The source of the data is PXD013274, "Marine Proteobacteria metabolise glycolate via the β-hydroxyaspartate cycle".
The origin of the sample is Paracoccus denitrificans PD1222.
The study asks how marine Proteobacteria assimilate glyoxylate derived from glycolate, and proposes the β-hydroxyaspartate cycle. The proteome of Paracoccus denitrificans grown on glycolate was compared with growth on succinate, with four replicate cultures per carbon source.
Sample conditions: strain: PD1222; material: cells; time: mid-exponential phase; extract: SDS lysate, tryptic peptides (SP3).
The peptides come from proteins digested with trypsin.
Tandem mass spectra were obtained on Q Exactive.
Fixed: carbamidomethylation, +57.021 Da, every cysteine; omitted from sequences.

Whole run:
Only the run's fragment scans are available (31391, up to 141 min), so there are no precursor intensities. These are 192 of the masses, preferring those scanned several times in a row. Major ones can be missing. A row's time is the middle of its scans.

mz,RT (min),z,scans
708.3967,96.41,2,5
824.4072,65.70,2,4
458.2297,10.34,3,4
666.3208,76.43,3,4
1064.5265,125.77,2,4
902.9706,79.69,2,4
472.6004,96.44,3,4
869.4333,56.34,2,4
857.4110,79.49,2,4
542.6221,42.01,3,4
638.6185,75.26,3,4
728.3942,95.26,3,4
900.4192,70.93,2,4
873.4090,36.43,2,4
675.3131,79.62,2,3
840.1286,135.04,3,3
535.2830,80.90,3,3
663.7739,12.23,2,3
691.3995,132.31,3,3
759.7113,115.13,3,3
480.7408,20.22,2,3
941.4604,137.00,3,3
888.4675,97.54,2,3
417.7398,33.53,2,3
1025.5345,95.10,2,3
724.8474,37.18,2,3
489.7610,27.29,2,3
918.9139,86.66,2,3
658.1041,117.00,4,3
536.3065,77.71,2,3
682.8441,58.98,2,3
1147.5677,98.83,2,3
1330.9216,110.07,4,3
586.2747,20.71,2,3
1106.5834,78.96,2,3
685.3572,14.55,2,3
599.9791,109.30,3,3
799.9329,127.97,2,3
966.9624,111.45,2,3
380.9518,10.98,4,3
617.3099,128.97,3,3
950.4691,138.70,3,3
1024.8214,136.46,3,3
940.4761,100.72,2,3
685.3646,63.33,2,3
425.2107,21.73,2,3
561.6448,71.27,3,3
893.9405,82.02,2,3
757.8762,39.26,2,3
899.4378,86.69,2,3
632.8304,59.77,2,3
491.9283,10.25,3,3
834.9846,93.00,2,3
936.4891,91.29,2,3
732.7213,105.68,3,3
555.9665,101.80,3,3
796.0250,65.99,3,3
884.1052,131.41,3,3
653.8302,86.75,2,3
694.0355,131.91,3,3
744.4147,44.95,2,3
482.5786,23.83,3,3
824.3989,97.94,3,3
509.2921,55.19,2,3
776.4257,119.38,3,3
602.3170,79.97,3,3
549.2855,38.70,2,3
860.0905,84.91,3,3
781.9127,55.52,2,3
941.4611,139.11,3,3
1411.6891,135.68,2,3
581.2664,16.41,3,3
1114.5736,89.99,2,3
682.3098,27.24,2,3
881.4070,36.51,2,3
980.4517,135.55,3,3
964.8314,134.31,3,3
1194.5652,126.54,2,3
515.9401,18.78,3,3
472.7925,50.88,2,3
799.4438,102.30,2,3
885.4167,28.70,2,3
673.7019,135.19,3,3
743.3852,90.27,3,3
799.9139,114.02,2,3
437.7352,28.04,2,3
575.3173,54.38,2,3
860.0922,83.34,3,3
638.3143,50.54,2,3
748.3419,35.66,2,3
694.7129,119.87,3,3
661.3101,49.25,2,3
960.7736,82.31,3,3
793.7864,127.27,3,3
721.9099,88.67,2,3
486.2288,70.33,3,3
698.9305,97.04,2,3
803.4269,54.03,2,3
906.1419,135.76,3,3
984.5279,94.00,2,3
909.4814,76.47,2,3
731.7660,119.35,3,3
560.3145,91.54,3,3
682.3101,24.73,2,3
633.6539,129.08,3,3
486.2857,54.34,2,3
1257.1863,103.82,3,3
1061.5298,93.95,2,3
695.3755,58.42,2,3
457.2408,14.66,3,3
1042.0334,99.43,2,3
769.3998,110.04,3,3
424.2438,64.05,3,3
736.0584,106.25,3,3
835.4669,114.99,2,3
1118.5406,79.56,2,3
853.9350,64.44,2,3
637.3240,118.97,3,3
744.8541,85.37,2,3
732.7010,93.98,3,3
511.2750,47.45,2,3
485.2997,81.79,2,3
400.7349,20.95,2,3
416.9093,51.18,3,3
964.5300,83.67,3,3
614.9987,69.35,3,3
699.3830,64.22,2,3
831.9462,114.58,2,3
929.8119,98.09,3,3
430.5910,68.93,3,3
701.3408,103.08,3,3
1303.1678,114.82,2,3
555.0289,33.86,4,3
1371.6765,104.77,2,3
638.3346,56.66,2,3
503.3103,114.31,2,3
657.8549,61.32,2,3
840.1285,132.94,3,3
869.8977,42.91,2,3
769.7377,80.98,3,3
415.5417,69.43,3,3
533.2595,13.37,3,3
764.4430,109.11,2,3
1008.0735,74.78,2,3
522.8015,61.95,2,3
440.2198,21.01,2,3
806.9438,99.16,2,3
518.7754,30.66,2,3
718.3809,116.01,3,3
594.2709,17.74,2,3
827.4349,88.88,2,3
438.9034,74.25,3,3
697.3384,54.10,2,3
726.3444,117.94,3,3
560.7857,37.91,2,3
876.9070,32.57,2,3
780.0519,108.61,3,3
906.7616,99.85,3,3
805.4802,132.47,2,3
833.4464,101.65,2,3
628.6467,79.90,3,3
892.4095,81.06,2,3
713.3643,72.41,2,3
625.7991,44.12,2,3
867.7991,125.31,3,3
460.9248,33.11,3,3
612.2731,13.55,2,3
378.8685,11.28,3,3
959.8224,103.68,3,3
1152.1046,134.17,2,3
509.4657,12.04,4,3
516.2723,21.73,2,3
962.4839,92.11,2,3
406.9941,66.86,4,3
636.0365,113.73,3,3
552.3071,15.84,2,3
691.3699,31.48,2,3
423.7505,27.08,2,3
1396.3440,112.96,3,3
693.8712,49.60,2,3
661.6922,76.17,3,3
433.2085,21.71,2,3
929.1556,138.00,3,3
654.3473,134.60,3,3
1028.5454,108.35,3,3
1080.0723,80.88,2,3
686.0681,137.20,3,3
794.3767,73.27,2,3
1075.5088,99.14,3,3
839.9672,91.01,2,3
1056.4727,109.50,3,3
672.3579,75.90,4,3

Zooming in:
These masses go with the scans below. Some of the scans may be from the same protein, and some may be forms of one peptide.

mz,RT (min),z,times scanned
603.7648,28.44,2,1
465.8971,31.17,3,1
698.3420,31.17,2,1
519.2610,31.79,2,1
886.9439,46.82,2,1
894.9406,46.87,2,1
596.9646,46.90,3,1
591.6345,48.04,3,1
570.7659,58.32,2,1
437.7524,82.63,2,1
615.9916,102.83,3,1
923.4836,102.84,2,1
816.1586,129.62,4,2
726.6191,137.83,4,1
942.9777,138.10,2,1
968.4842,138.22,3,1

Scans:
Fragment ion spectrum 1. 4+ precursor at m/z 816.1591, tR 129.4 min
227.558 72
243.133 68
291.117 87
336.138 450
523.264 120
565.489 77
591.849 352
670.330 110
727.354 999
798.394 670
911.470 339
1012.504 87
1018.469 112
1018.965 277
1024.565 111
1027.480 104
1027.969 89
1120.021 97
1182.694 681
Fragment matches: 523.264 (y4); 670.330 (y5 +F); 727.354 (y6 +G); 798.394 (y7 +A); 911.470 (y8 +L); 1024.565 (y9 +I); 1027.480 (b18^2+); 1018.469 (b18-H2O^2+); 1018.965 (b18-NH3^2+)
Assignment: SDRVPDIDSTYKFDPDTTLAILAGFAYNR - strong

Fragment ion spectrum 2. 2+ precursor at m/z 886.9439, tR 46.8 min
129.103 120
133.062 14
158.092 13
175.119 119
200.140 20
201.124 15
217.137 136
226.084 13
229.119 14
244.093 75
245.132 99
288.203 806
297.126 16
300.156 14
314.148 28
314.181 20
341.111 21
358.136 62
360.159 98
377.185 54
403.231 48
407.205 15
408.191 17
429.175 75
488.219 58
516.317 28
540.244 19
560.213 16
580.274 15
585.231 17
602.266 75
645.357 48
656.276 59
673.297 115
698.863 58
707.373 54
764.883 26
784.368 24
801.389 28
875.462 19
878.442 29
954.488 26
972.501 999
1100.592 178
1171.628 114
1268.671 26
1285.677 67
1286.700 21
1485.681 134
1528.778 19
Fragment matches: 175.119 (y1 +R); 288.203 (y2 +L); 403.231 (y3 +D); 516.317 (y4 +I); 645.357 (y5 +E); 972.501 (y8 +PTE); 1100.592 (y9 +K); 1171.628 (y10 +A); 1285.677 (y11 +N); 707.373 (y12^2+ +Q); 1528.778 (y13 +D); 764.883 (y13^2+); 245.132 (b2 +ML); 360.159 (b3 +D); 488.219 (b4 +Q); 602.266 (b5 +N); 673.297 (b6 +A); 801.389 (b7 +K); 1485.681 (b13); 158.092 (y1-NH3); 954.488 (y8-H2O); 698.863 (y12-NH3^2+); 585.231 (b5-NH3); 656.276 (b6-NH3); 784.368 (b7-NH3); 217.137 (a2); 878.442 (precursor-NH3^2+); 200.140 (internal AK); 201.124 (internal LD-CO); 229.119 (internal LD); 244.093 (internal DQ); 314.148 (internal QNA); 314.181 (internal NAK); 358.136 (internal DQN); 429.175 (internal DQNA)
Assignment: MLDQNAKPTEEIDLR - very strong

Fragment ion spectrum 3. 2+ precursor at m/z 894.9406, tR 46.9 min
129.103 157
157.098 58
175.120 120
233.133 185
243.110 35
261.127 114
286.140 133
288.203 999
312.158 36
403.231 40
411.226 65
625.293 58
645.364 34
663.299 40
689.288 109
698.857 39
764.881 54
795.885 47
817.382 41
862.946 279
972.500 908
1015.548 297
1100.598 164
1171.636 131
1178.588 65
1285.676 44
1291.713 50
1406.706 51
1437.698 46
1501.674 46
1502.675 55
Against scan 2, this peptide measures about 15.99 Da heavier. Recurring here: that scan's y2, y3, y5, y8, y9, y10, y11 and y13^2+. Moved by the same mass: that scan's b2 to 261.127, b6 to 689.288, b7 to 817.382, b13 to 1501.674.
Fragment matches: 175.120 (y1 +R); 288.203 (y2 +L); 403.231 (y3 +D); 645.364 (y5 +EI); 972.500 (y8 +PTE); 1100.598 (y9 +K); 1171.636 (y10 +A); 1285.676 (y11 +N); 764.881 (y13^2+ +DQ); 261.127 (b2 +M(+15.99)L); 689.288 (b6); 817.382 (b7 +K); 1501.674 (b13); 698.857 (y12-NH3^2+); 312.158 (b3-CH4SO); 625.293 (b6-CH4SO); 233.133 (a2); 862.946 (precursor-CH4SO^2+); 243.110 (internal QN); 1502.675 (b13 isotope)
Assignment: M(+15.99)LDQNAKPTEEIDLR - very strong

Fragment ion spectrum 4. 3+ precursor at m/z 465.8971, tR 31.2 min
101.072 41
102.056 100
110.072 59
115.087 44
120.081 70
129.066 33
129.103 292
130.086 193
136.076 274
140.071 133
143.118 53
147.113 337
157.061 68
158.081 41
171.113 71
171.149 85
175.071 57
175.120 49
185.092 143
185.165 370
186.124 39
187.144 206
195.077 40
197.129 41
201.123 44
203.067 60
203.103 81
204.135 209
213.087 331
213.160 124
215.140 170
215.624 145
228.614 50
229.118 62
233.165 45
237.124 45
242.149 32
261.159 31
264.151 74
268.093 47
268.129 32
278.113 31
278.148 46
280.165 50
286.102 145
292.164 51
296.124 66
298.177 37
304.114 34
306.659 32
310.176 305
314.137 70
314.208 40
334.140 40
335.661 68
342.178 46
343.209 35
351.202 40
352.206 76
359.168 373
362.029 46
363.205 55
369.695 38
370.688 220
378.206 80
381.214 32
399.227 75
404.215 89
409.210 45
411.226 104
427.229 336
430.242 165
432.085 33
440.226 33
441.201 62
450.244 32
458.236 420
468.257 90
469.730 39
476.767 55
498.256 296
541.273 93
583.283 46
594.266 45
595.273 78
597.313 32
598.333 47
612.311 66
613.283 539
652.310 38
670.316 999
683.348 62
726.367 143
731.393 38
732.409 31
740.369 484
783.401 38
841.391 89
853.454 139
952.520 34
Fragment matches: 147.113 (y1 +K); 310.176 (y2 +Y); 411.226 (y3 +T); 498.256 (y4 +S); 613.283 (y5 +D); 726.367 (y6 +I); 841.391 (y7 +D); 469.730 (y8^2+ +P); 597.313 (y10^2+ +RV); 203.067 (b2 +SD); 359.168 (b3 +R); 458.236 (b4 +V); 278.148 (b5^2+ +P); 670.316 (b6 +D); 335.661 (b6^2+); 783.401 (b7 +I); 129.103 (y1-H2O); 130.086 (y1-NH3); 292.164 (y2-H2O); 595.273 (y5-H2O); 440.226 (b4-H2O); 652.310 (b6-H2O); 175.071 (a2); 430.242 (a4); 185.092 (internal PD-CO); 197.129 (internal VP); 201.123 (internal DI-CO); 213.087 (internal PD); 229.118 (internal DI); 286.102 (internal DST-H2O); 304.114 (internal DST); 441.201 (internal PDID); 468.257 (internal DRVP); 136.076 (Imm-Y)
Assignment: SDRVPDIDSTYK - very strong
Apparently also in the isolation window: ETTLVIGAAHGAEK [z=3] - 404.215 (y4); 541.273 (y5); 612.311 (y6); 683.348 (y7); 740.369 (y8); 853.454 (y9); 952.520 (y10)

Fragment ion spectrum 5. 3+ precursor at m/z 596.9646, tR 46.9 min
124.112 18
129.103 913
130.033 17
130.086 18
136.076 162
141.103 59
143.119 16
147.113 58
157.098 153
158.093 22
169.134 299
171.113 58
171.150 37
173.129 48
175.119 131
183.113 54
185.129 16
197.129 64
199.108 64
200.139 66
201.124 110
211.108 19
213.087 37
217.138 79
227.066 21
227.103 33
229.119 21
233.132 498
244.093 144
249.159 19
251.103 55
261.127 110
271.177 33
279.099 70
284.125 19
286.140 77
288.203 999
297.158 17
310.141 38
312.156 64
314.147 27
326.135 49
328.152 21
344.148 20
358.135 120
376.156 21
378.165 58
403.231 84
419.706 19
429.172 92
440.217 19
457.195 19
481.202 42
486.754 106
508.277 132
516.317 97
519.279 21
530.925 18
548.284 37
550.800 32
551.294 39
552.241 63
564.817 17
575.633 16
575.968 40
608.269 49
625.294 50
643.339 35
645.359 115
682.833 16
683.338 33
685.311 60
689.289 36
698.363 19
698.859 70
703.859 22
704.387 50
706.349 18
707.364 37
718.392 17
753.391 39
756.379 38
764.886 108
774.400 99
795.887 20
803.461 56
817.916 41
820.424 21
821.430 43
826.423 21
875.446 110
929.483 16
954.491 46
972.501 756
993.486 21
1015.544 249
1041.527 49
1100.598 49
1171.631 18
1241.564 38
Same neutral mass as scan 3, in a different charge state and at about the same time. Recurring here: that scan's y1, y2, y3, y5, y8, y9, y10 and y13^2+.
Fragment matches: 175.119 (y1 +R); 288.203 (y2 +L); 403.231 (y3 +D); 516.317 (y4 +I); 645.359 (y5 +E); 774.400 (y6 +E); 875.446 (y7 +T); 972.501 (y8 +P); 486.754 (y8^2+); 1100.598 (y9 +K); 550.800 (y9^2+); 1171.631 (y10 +A); 643.339 (y11^2+ +N); 707.364 (y12^2+ +Q); 764.886 (y13^2+ +D); 821.430 (y14^2+ +L); 261.127 (b2 +M(+15.99)L); 376.156 (b3 +D); 689.289 (b6 +QNA); 158.093 (y1-NH3); 271.177 (y2-NH3); 756.379 (y6-H2O); 954.491 (y8-H2O); 698.363 (y12-H2O^2+); 698.859 (y12-NH3^2+); 197.129 (b2-CH4SO); 312.156 (b3-CH4SO); 440.217 (b4-CH4SO); 625.294 (b6-CH4SO); 753.391 (b7-CH4SO); 685.311 (b12-NH3^2+); 233.132 (a2); 575.633 (precursor-CH4SO^3+); 171.113 (internal PT-CO); 199.108 (internal PT); 200.139 (internal AK); 201.124 (internal LD-CO); 229.119 (internal LD); 244.093 (internal DQ); 310.141 (internal PTE-H2O); 314.147 (internal QNA); 328.152 (internal PTE); 358.135 (internal DQN); 429.172 (internal DQNA); 457.195 (internal PTEE)
Assignment: M(+15.99)LDQNAKPTEEIDLR - very strong
Apparently also in the isolation window: GVEVDYLPDVGKDKEK [z=3] - 147.113 (y1); 157.098 (b2); 286.140 (b3); 519.279 (y4); 803.461 (y7); 1015.544 (y9)

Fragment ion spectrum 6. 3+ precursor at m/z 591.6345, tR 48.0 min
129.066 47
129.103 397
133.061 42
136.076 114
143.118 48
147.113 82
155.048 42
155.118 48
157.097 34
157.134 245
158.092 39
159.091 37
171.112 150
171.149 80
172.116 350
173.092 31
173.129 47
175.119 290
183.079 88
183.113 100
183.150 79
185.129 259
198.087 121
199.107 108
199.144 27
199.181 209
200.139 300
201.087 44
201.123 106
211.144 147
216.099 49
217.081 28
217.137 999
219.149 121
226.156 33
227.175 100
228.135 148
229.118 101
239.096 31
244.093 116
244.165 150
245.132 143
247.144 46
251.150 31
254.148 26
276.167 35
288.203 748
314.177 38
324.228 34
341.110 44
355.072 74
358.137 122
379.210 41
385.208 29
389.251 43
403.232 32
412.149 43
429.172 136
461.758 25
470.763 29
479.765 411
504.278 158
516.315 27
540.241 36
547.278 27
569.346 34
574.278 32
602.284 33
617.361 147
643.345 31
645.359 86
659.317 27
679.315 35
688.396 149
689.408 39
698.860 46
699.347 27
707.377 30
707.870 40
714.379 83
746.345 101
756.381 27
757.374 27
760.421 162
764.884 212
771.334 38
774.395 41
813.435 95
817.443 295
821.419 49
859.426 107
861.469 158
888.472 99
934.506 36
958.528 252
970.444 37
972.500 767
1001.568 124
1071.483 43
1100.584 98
The same neutral mass as scan 2, in a different charge state. Shared peaks include scan 2's y2, y3, y4, y5, y8, y9, y12^2+ and y13^2+.
Fragment matches: 175.119 (y1 +R); 288.203 (y2 +L); 403.232 (y3 +D); 516.315 (y4 +I); 645.359 (y5 +E); 774.395 (y6 +E); 972.500 (y8 +PT); 1100.584 (y9 +K); 643.345 (y11^2+ +NA); 707.377 (y12^2+ +Q); 764.884 (y13^2+ +D); 821.419 (y14^2+ +L); 245.132 (b2 +ML); 158.092 (y1-NH3); 314.177 (y5-H2O^2+); 756.381 (y6-H2O); 757.374 (y6-NH3); 698.860 (y12-NH3^2+); 217.137 (a2); 358.137 (internal DQN); 429.172 (internal DQNA)
Assignment: MLDQNAKPTEEIDLR - very strong

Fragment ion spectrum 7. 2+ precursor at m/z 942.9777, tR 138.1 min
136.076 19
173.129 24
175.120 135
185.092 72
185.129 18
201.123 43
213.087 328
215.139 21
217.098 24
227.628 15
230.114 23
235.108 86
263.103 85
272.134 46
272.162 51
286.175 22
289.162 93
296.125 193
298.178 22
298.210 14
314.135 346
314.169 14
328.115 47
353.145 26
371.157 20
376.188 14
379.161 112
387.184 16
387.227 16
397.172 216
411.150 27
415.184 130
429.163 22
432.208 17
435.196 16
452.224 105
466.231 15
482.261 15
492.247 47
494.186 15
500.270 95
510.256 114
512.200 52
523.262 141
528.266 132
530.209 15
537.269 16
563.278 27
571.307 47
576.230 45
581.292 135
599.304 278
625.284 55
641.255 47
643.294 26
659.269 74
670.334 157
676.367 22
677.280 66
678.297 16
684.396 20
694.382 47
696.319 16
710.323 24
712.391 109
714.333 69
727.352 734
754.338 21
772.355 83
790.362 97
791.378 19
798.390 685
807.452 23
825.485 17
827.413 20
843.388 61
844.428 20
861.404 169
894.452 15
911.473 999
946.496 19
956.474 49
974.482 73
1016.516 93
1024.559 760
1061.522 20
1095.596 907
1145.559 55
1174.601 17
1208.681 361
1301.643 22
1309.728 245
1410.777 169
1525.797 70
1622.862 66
Against scan 1, the neutral mass is about 1376.67 Da lighter. Recurring here: scan 1's y4, y5, y6, y7, y8 and y9.
Fragment matches: 175.120 (y1 +R); 289.162 (y2 +N); 452.224 (y3 +Y); 523.262 (y4 +A); 670.334 (y5 +F); 727.352 (y6 +G); 798.390 (y7 +A); 911.473 (y8 +L); 1024.559 (y9 +I); 1095.596 (y10 +A); 1208.681 (y11 +L); 1309.728 (y12 +T); 1410.777 (y13 +T); 1525.797 (y14 +D); 1622.862 (y15 +P); 263.103 (b2 +FD); 576.230 (b5 +PDT); 677.280 (b6 +T); 790.362 (b7 +L); 861.404 (b8 +A); 974.482 (b9 +I); 272.134 (y2-NH3); 435.196 (y3-NH3); 710.323 (y6-NH3); 894.452 (y8-NH3); 659.269 (b6-H2O); 772.355 (b7-H2O); 843.388 (b8-H2O); 956.474 (b9-H2O); 235.108 (a2); 185.092 (internal DP-CO); 185.129 (internal LA); 213.087 (internal DP); 215.139 (internal TL); 286.175 (internal TLA); 296.125 (internal PDT-H2O); 298.210 (internal LAI); 314.135 (internal PDT); 328.115 (internal DPD); 387.227 (internal TTLA); 415.184 (internal PDTT); 429.163 (internal DPDT); 528.266 (internal PDTTL); 599.304 (internal PDTTLA); 136.076 (Imm-Y)
Assignment: FDPDTTLAILAGFAYNR - very strong

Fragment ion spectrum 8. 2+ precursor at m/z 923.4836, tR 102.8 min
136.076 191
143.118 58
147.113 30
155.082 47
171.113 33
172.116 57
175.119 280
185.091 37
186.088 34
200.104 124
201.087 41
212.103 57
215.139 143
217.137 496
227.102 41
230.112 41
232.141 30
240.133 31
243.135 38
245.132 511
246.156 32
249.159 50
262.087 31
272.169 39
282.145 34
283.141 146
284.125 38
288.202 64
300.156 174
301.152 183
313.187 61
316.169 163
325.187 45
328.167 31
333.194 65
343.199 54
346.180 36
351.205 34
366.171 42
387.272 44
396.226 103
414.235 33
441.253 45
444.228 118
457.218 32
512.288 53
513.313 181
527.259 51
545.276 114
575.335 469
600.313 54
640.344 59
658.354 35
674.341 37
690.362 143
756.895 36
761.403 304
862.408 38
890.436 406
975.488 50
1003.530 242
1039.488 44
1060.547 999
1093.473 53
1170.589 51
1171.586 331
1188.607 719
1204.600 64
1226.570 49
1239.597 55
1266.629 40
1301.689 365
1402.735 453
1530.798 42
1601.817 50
Fragment matches: 175.119 (y1 +R); 288.202 (y2 +L); 387.272 (y3 +V); 575.335 (y5 +GM); 690.362 (y6 +D); 761.403 (y7 +A); 890.436 (y8 +E); 1003.530 (y9 +L); 1060.547 (y10 +G); 1188.607 (y11 +Q); 1301.689 (y12 +L); 1402.735 (y13 +T); 1530.798 (y14 +Q); 245.132 (b2 +ML); 316.169 (b3 +A); 444.228 (b4 +Q); 545.276 (b5 +T); 658.354 (b6 +L); 1170.589 (y11-H2O); 1171.586 (y11-NH3); 756.895 (y14-H2O^2+); 640.344 (b6-H2O); 217.137 (a2); 143.118 (internal GL-CO); 171.113 (internal GL); 186.088 (internal QG); 200.104 (internal AQ); 201.087 (internal EA); 212.103 (internal QT-H2O); 215.139 (internal TL); 230.112 (internal QT); 243.135 (internal LE); 282.145 (internal GLE-H2O); 283.141 (internal AQT-H2O); 300.156 (internal GLE); 301.152 (internal AQT); 313.187 (internal LAQ); 325.187 (internal QTL-H2O); 343.199 (internal QTL); 414.235 (internal LAQT)
Assignment: MLAQTLQGLEADGMVLR - very strong

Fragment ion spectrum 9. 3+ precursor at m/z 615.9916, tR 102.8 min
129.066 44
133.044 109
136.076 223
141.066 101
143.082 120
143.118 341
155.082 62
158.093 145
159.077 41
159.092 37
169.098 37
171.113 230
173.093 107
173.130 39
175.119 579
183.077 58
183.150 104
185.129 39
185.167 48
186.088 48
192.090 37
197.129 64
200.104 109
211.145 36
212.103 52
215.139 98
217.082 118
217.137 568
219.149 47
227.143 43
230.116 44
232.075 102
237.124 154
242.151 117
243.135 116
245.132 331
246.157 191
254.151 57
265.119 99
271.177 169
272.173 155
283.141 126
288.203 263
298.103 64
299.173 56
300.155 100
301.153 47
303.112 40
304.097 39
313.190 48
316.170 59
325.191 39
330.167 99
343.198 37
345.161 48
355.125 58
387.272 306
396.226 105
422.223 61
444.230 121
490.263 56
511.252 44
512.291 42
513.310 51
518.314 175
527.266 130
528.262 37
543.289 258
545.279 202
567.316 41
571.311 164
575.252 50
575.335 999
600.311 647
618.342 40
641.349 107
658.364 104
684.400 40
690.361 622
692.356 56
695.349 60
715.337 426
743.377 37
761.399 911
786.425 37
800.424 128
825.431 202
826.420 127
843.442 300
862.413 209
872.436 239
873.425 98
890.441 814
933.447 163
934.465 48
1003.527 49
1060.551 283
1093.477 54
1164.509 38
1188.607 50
The same neutral mass as scan 8, in a different charge state and at about the same time. The peaks in common include that scan's y3, y5, y6, y7, y8, y9, y10 and y11.
Fragment matches: 175.119 (y1 +R); 288.203 (y2 +L); 387.272 (y3 +V); 518.314 (y4 +M); 575.335 (y5 +G); 690.361 (y6 +D); 761.399 (y7 +A); 890.441 (y8 +E); 1003.527 (y9 +L); 1060.551 (y10 +G); 1188.607 (y11 +Q); 245.132 (b2 +ML); 316.170 (b3 +A); 444.230 (b4 +Q); 545.279 (b5 +T); 658.364 (b6 +L); 786.425 (b7 +Q); 843.442 (b8 +G); 158.093 (y1-NH3); 271.177 (y2-NH3); 872.436 (y8-H2O); 873.425 (y8-NH3); 527.266 (b5-H2O); 825.431 (b8-H2O); 826.420 (b8-NH3); 217.137 (a2); 143.118 (internal GL-CO); 171.113 (internal GL); 185.129 (internal LA); 186.088 (internal QG); 197.129 (internal TL-H2O); 200.104 (internal AQ); 212.103 (internal QT-H2O); 215.139 (internal TL); 230.116 (internal QT); 243.135 (internal LE); 283.141 (internal AQT-H2O); 299.173 (internal LQG); 300.155 (internal GLE); 301.153 (internal AQT); 304.097 (internal DGM); 313.190 (internal LAQ); 325.191 (internal QTL-H2O); 343.198 (internal QTL)
Assignment: MLAQTLQGLEADGMVLR - very strong
Apparently also in the isolation window: AAVSELLACAFDGPAEAR [z=3] - 143.082 (b2); 242.151 (b3); 246.157 (y2); 543.289 (y5); 571.311 (b6); 600.311 (y6); 715.337 (y7); 862.413 (y8); 933.447 (y9); 1093.477 (y10); 1164.509 (y11)

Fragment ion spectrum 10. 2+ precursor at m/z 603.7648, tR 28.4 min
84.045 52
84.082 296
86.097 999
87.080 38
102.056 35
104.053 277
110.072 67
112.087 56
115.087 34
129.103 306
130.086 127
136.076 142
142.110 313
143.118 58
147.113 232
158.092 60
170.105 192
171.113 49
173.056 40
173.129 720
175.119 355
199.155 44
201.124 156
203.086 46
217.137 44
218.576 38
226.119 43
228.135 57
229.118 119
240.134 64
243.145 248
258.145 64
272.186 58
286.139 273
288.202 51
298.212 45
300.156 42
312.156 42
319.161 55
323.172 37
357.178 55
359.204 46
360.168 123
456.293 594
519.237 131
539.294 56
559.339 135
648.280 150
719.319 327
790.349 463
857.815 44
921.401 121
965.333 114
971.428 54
Fragment matches: 175.119 (y1 +R); 359.204 (y3 +PS); 519.237 (y4 +C); 648.280 (y5 +E); 719.319 (y6 +A); 790.349 (y7 +A); 921.401 (y8 +M); 173.056 (b2 +GD); 286.139 (b3 +L); 158.092 (y1-NH3); 258.145 (a3); 84.045 (Imm-E-H2O); 86.097 (Imm-L/I); 102.056 (Imm-E); 104.053 (Imm-M); 112.087 (Imm-R-NH3)
Assignment: GDLMAAECPSR - very strong

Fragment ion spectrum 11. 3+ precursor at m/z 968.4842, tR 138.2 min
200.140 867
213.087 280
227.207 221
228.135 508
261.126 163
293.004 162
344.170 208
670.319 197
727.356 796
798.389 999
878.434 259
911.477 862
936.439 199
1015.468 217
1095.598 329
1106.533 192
Relative to scan 1, the neutral mass is about 358.18 Da lighter. Shared peaks include scan 1's y6, y7 and y8.
Fragment matches: 727.356 (y6); 798.389 (y7 +A); 911.477 (y8 +L); 1095.598 (y10 +AI); 213.087 (internal PD)
Assignment: VPDIDSTYKFDPDTTLAILAGFAYNR - weak

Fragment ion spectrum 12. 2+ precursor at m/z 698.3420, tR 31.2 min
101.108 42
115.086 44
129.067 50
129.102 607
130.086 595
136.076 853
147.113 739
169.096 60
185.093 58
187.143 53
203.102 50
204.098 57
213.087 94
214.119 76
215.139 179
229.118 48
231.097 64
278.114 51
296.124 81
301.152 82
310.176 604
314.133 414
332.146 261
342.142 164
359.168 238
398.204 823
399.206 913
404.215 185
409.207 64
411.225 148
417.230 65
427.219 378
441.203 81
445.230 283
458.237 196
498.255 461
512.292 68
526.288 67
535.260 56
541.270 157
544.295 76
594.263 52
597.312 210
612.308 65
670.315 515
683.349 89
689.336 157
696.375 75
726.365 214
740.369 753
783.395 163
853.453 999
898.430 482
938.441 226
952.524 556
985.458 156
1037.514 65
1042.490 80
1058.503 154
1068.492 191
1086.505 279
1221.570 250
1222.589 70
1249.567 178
Same neutral mass as scan 4, at another charge and at about the same time. Recurring here: scan 4's b6, b7, y1, y2, y3, y4, y6 and y10^2+.
Fragment matches: 147.113 (y1 +K); 310.176 (y2 +Y); 411.225 (y3 +T); 498.255 (y4 +S); 726.365 (y6 +ID); 938.441 (y8 +PD); 1037.514 (y9 +V); 597.312 (y10^2+ +R); 359.168 (b3 +SDR); 458.237 (b4 +V); 670.315 (b6 +PD); 783.395 (b7 +I); 898.430 (b8 +D); 985.458 (b9 +S); 1086.505 (b10 +T); 1249.567 (b11 +Y); 129.102 (y1-H2O); 130.086 (y1-NH3); 342.142 (b3-NH3); 441.203 (b4-NH3); 1068.492 (b10-H2O); 1221.570 (a11); 689.336 (precursor-H2O^2+); 185.093 (internal PD-CO); 213.087 (internal PD); 229.118 (internal DI); 101.108 (Imm-K); 136.076 (Imm-Y)
Assignment: SDRVPDIDSTYK - very strong
Apparently also in the isolation window: ETTLVIGAAHGAEK [z=2] - 231.097 (b2); 332.146 (b3); 404.215 (y4); 445.230 (b4); 541.270 (y5); 544.295 (b5); 612.308 (y6); 683.349 (y7); 740.369 (y8); 853.453 (y9); 952.524 (y10)

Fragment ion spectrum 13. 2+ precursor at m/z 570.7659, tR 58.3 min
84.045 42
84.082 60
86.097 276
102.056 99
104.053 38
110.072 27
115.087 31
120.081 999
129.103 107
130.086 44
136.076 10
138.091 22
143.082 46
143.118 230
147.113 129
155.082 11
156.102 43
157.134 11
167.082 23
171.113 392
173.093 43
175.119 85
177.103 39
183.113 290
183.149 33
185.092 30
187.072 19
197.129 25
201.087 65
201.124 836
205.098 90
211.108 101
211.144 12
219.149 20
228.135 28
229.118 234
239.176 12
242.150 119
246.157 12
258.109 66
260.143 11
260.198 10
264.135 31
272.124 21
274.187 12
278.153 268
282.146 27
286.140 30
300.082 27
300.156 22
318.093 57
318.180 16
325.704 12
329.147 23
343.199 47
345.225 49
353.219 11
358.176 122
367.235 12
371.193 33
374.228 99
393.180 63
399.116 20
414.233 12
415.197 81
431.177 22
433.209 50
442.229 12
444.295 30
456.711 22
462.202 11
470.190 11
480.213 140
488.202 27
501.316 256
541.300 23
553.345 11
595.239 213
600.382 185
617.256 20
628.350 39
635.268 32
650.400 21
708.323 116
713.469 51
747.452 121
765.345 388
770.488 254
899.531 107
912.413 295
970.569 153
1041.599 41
Fragment matches: 147.113 (y1 +K); 278.153 (y2 +M); 393.180 (y3 +D); 480.213 (y4 +S); 595.239 (y5 +D); 708.323 (y6 +L); 765.345 (y7 +G); 912.413 (y8 +F); 456.711 (y8^2+); 229.118 (b2 +EV); 433.209 (b4 +FG); 129.103 (y1-H2O); 130.086 (y1-NH3); 260.143 (y2-H2O); 462.202 (y4-H2O); 211.108 (b2-H2O); 358.176 (b3-H2O); 415.197 (b4-H2O); 102.056 (a1); 201.124 (a2); 177.103 (internal FG-CO); 205.098 (internal FG); 286.140 (internal GLD); 300.082 (internal DSD-H2O); 318.093 (internal DSD); 318.180 (internal FGL); 431.177 (internal LDSD); 84.045 (Imm-E-H2O); 84.082 (Imm-K-NH3); 86.097 (Imm-L/I); 104.053 (Imm-M); 120.081 (Imm-F)
Assignment: EVFGLDSDMK - very strong
Apparently also in the isolation window: VAAEGLVGVAVR [z=2] - 171.113 (b2); 175.119 (y1); 242.150 (b3); 274.187 (y2); 345.225 (y3); 371.193 (b4); 444.295 (y4); 501.316 (y5); 541.300 (b6); 600.382 (y6); 713.469 (y7); 770.488 (y8); 899.531 (y9); 970.569 (y10); 1041.599 (y11)

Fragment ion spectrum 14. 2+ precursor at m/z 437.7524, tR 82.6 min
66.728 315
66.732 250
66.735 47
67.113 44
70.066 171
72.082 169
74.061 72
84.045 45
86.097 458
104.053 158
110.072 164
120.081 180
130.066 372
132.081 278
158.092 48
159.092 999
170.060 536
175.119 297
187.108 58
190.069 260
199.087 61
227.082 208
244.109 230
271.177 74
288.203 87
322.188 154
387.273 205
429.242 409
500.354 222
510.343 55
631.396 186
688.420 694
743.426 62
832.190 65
Fragment matches: 175.119 (y1 +R); 288.203 (y2 +L); 387.273 (y3 +V); 500.354 (y4 +L); 631.396 (y5 +M); 688.420 (y6 +G); 244.109 (b2 +WG); 158.092 (y1-NH3); 271.177 (y2-NH3); 429.242 (precursor-NH3^2+); 72.082 (Imm-V); 86.097 (Imm-L/I); 104.053 (Imm-M); 159.092 (Imm-W)
Assignment: WGMLVLR - very strong

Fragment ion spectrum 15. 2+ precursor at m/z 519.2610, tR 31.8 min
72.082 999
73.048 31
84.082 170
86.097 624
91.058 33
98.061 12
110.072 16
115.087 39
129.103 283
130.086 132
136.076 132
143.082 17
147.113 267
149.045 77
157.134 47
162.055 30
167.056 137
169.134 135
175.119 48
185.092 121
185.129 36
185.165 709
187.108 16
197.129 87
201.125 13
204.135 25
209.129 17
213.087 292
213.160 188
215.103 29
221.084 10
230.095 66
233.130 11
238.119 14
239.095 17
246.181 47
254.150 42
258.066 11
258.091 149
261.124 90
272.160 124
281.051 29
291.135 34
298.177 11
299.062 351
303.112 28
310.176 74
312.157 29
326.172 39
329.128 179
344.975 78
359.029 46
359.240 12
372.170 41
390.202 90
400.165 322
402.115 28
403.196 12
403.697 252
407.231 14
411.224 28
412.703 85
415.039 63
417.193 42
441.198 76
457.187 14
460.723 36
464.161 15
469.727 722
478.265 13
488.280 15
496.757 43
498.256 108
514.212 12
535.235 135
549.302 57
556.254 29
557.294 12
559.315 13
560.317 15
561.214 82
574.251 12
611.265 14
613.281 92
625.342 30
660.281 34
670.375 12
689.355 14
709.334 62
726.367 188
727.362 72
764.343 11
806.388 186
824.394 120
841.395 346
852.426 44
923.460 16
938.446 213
Compared with scan 12, the neutral mass is about 358.16 Da lighter. Shared peaks include that scan's y1, y2, y3, y4, y6 and y8. Shifted by that mass: scan 12's b6 to 312.157 (b3 here).
Fragment matches: 147.113 (y1 +K); 310.176 (y2 +Y); 411.224 (y3 +T); 498.256 (y4 +S); 613.281 (y5 +D); 726.367 (y6 +I); 841.395 (y7 +D); 938.446 (y8 +P); 469.727 (y8^2+); 197.129 (b2 +VP); 312.157 (b3 +D); 129.103 (y1-H2O); 130.086 (y1-NH3); 460.723 (y8-H2O^2+); 407.231 (b4-H2O); 169.134 (a2); 185.092 (internal PD-CO); 213.087 (internal PD); 326.172 (internal PDI); 441.198 (internal PDID); 72.082 (Imm-V); 84.082 (Imm-K-NH3); 86.097 (Imm-L/I); 136.076 (Imm-Y)
Assignment: VPDIDSTYK - very strong
Apparently also in the isolation window: IAYELQSGR [z=2] - 175.119 (y1); 185.129 (b2); 560.317 (y5); 689.355 (y6); 852.426 (y7); 923.460 (y8)

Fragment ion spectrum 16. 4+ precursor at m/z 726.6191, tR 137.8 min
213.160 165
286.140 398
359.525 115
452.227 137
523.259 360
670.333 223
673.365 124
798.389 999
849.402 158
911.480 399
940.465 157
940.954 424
Against scan 1, this peptide measures about 358.16 Da lighter. The peaks in common include that scan's y4, y5, y7 and y8.
Fragment matches: 452.227 (y3 +YNR); 523.259 (y4 +A); 670.333 (y5 +F); 798.389 (y7 +AG); 911.480 (y8 +L); 940.465 (b17^2+)
Assignment: VPDIDSTYKFDPDTTLAILAGFAYNR - weak

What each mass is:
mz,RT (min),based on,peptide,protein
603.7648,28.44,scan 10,GDLMAAECPSR,"Transcriptional regulator, HxlR family (A1BA13)"
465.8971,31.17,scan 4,SDRVPDIDSTYK,Cobaltochelatase subunit CobS (A1B437)
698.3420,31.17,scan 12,SDRVPDIDSTYK,Cobaltochelatase subunit CobS (A1B437)
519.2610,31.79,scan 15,VPDIDSTYK,Cobaltochelatase subunit CobS (A1B437)
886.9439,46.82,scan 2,MLDQNAKPTEEIDLR,Cobaltochelatase subunit CobS (A1B437)
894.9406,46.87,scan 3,M(+15.99)LDQNAKPTEEIDLR,Cobaltochelatase subunit CobS (A1B437)
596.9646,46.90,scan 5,M(+15.99)LDQNAKPTEEIDLR,Cobaltochelatase subunit CobS (A1B437)
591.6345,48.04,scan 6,MLDQNAKPTEEIDLR,Cobaltochelatase subunit CobS (A1B437)
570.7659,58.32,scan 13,EVFGLDSDMK,Cobaltochelatase subunit CobS (A1B437)
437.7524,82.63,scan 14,WGMLVLR,"Transcriptional regulator, HxlR family (A1BA13)"
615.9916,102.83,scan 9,MLAQTLQGLEADGMVLR,"Transcriptional regulator, HxlR family (A1BA13)"
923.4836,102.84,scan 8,MLAQTLQGLEADGMVLR,"Transcriptional regulator, HxlR family (A1BA13)"
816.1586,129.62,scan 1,SDRVPDIDSTYKFDPDTTLAILAGFAYNR,Cobaltochelatase subunit CobS (A1B437)
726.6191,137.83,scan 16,VPDIDSTYKFDPDTTLAILAGFAYNR (uncertain),"Cobaltochelatase subunit CobS (A1B437), if the peptide is right"
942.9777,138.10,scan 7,FDPDTTLAILAGFAYNR,Cobaltochelatase subunit CobS (A1B437)
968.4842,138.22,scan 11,VPDIDSTYKFDPDTTLAILAGFAYNR (uncertain),"Cobaltochelatase subunit CobS (A1B437), if the peptide is right"

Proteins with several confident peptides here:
- Scans 1, 2, 3, 4, 5, 6, 7, 12, 13 and 15: 6 peptides of Cobaltochelatase subunit CobS (Pden_2189, A1B437). These scans cover residues 1-25 and 33-61 of its 324 residues. Scans 11 and 16 may belong here too.
- Scans 8, 9, 10 and 14: 3 peptides of Transcriptional regulator, HxlR family (Pden_4293, A1BA13). These scans cover residues 10-20, 30-36 and 59-75 of its 121 residues.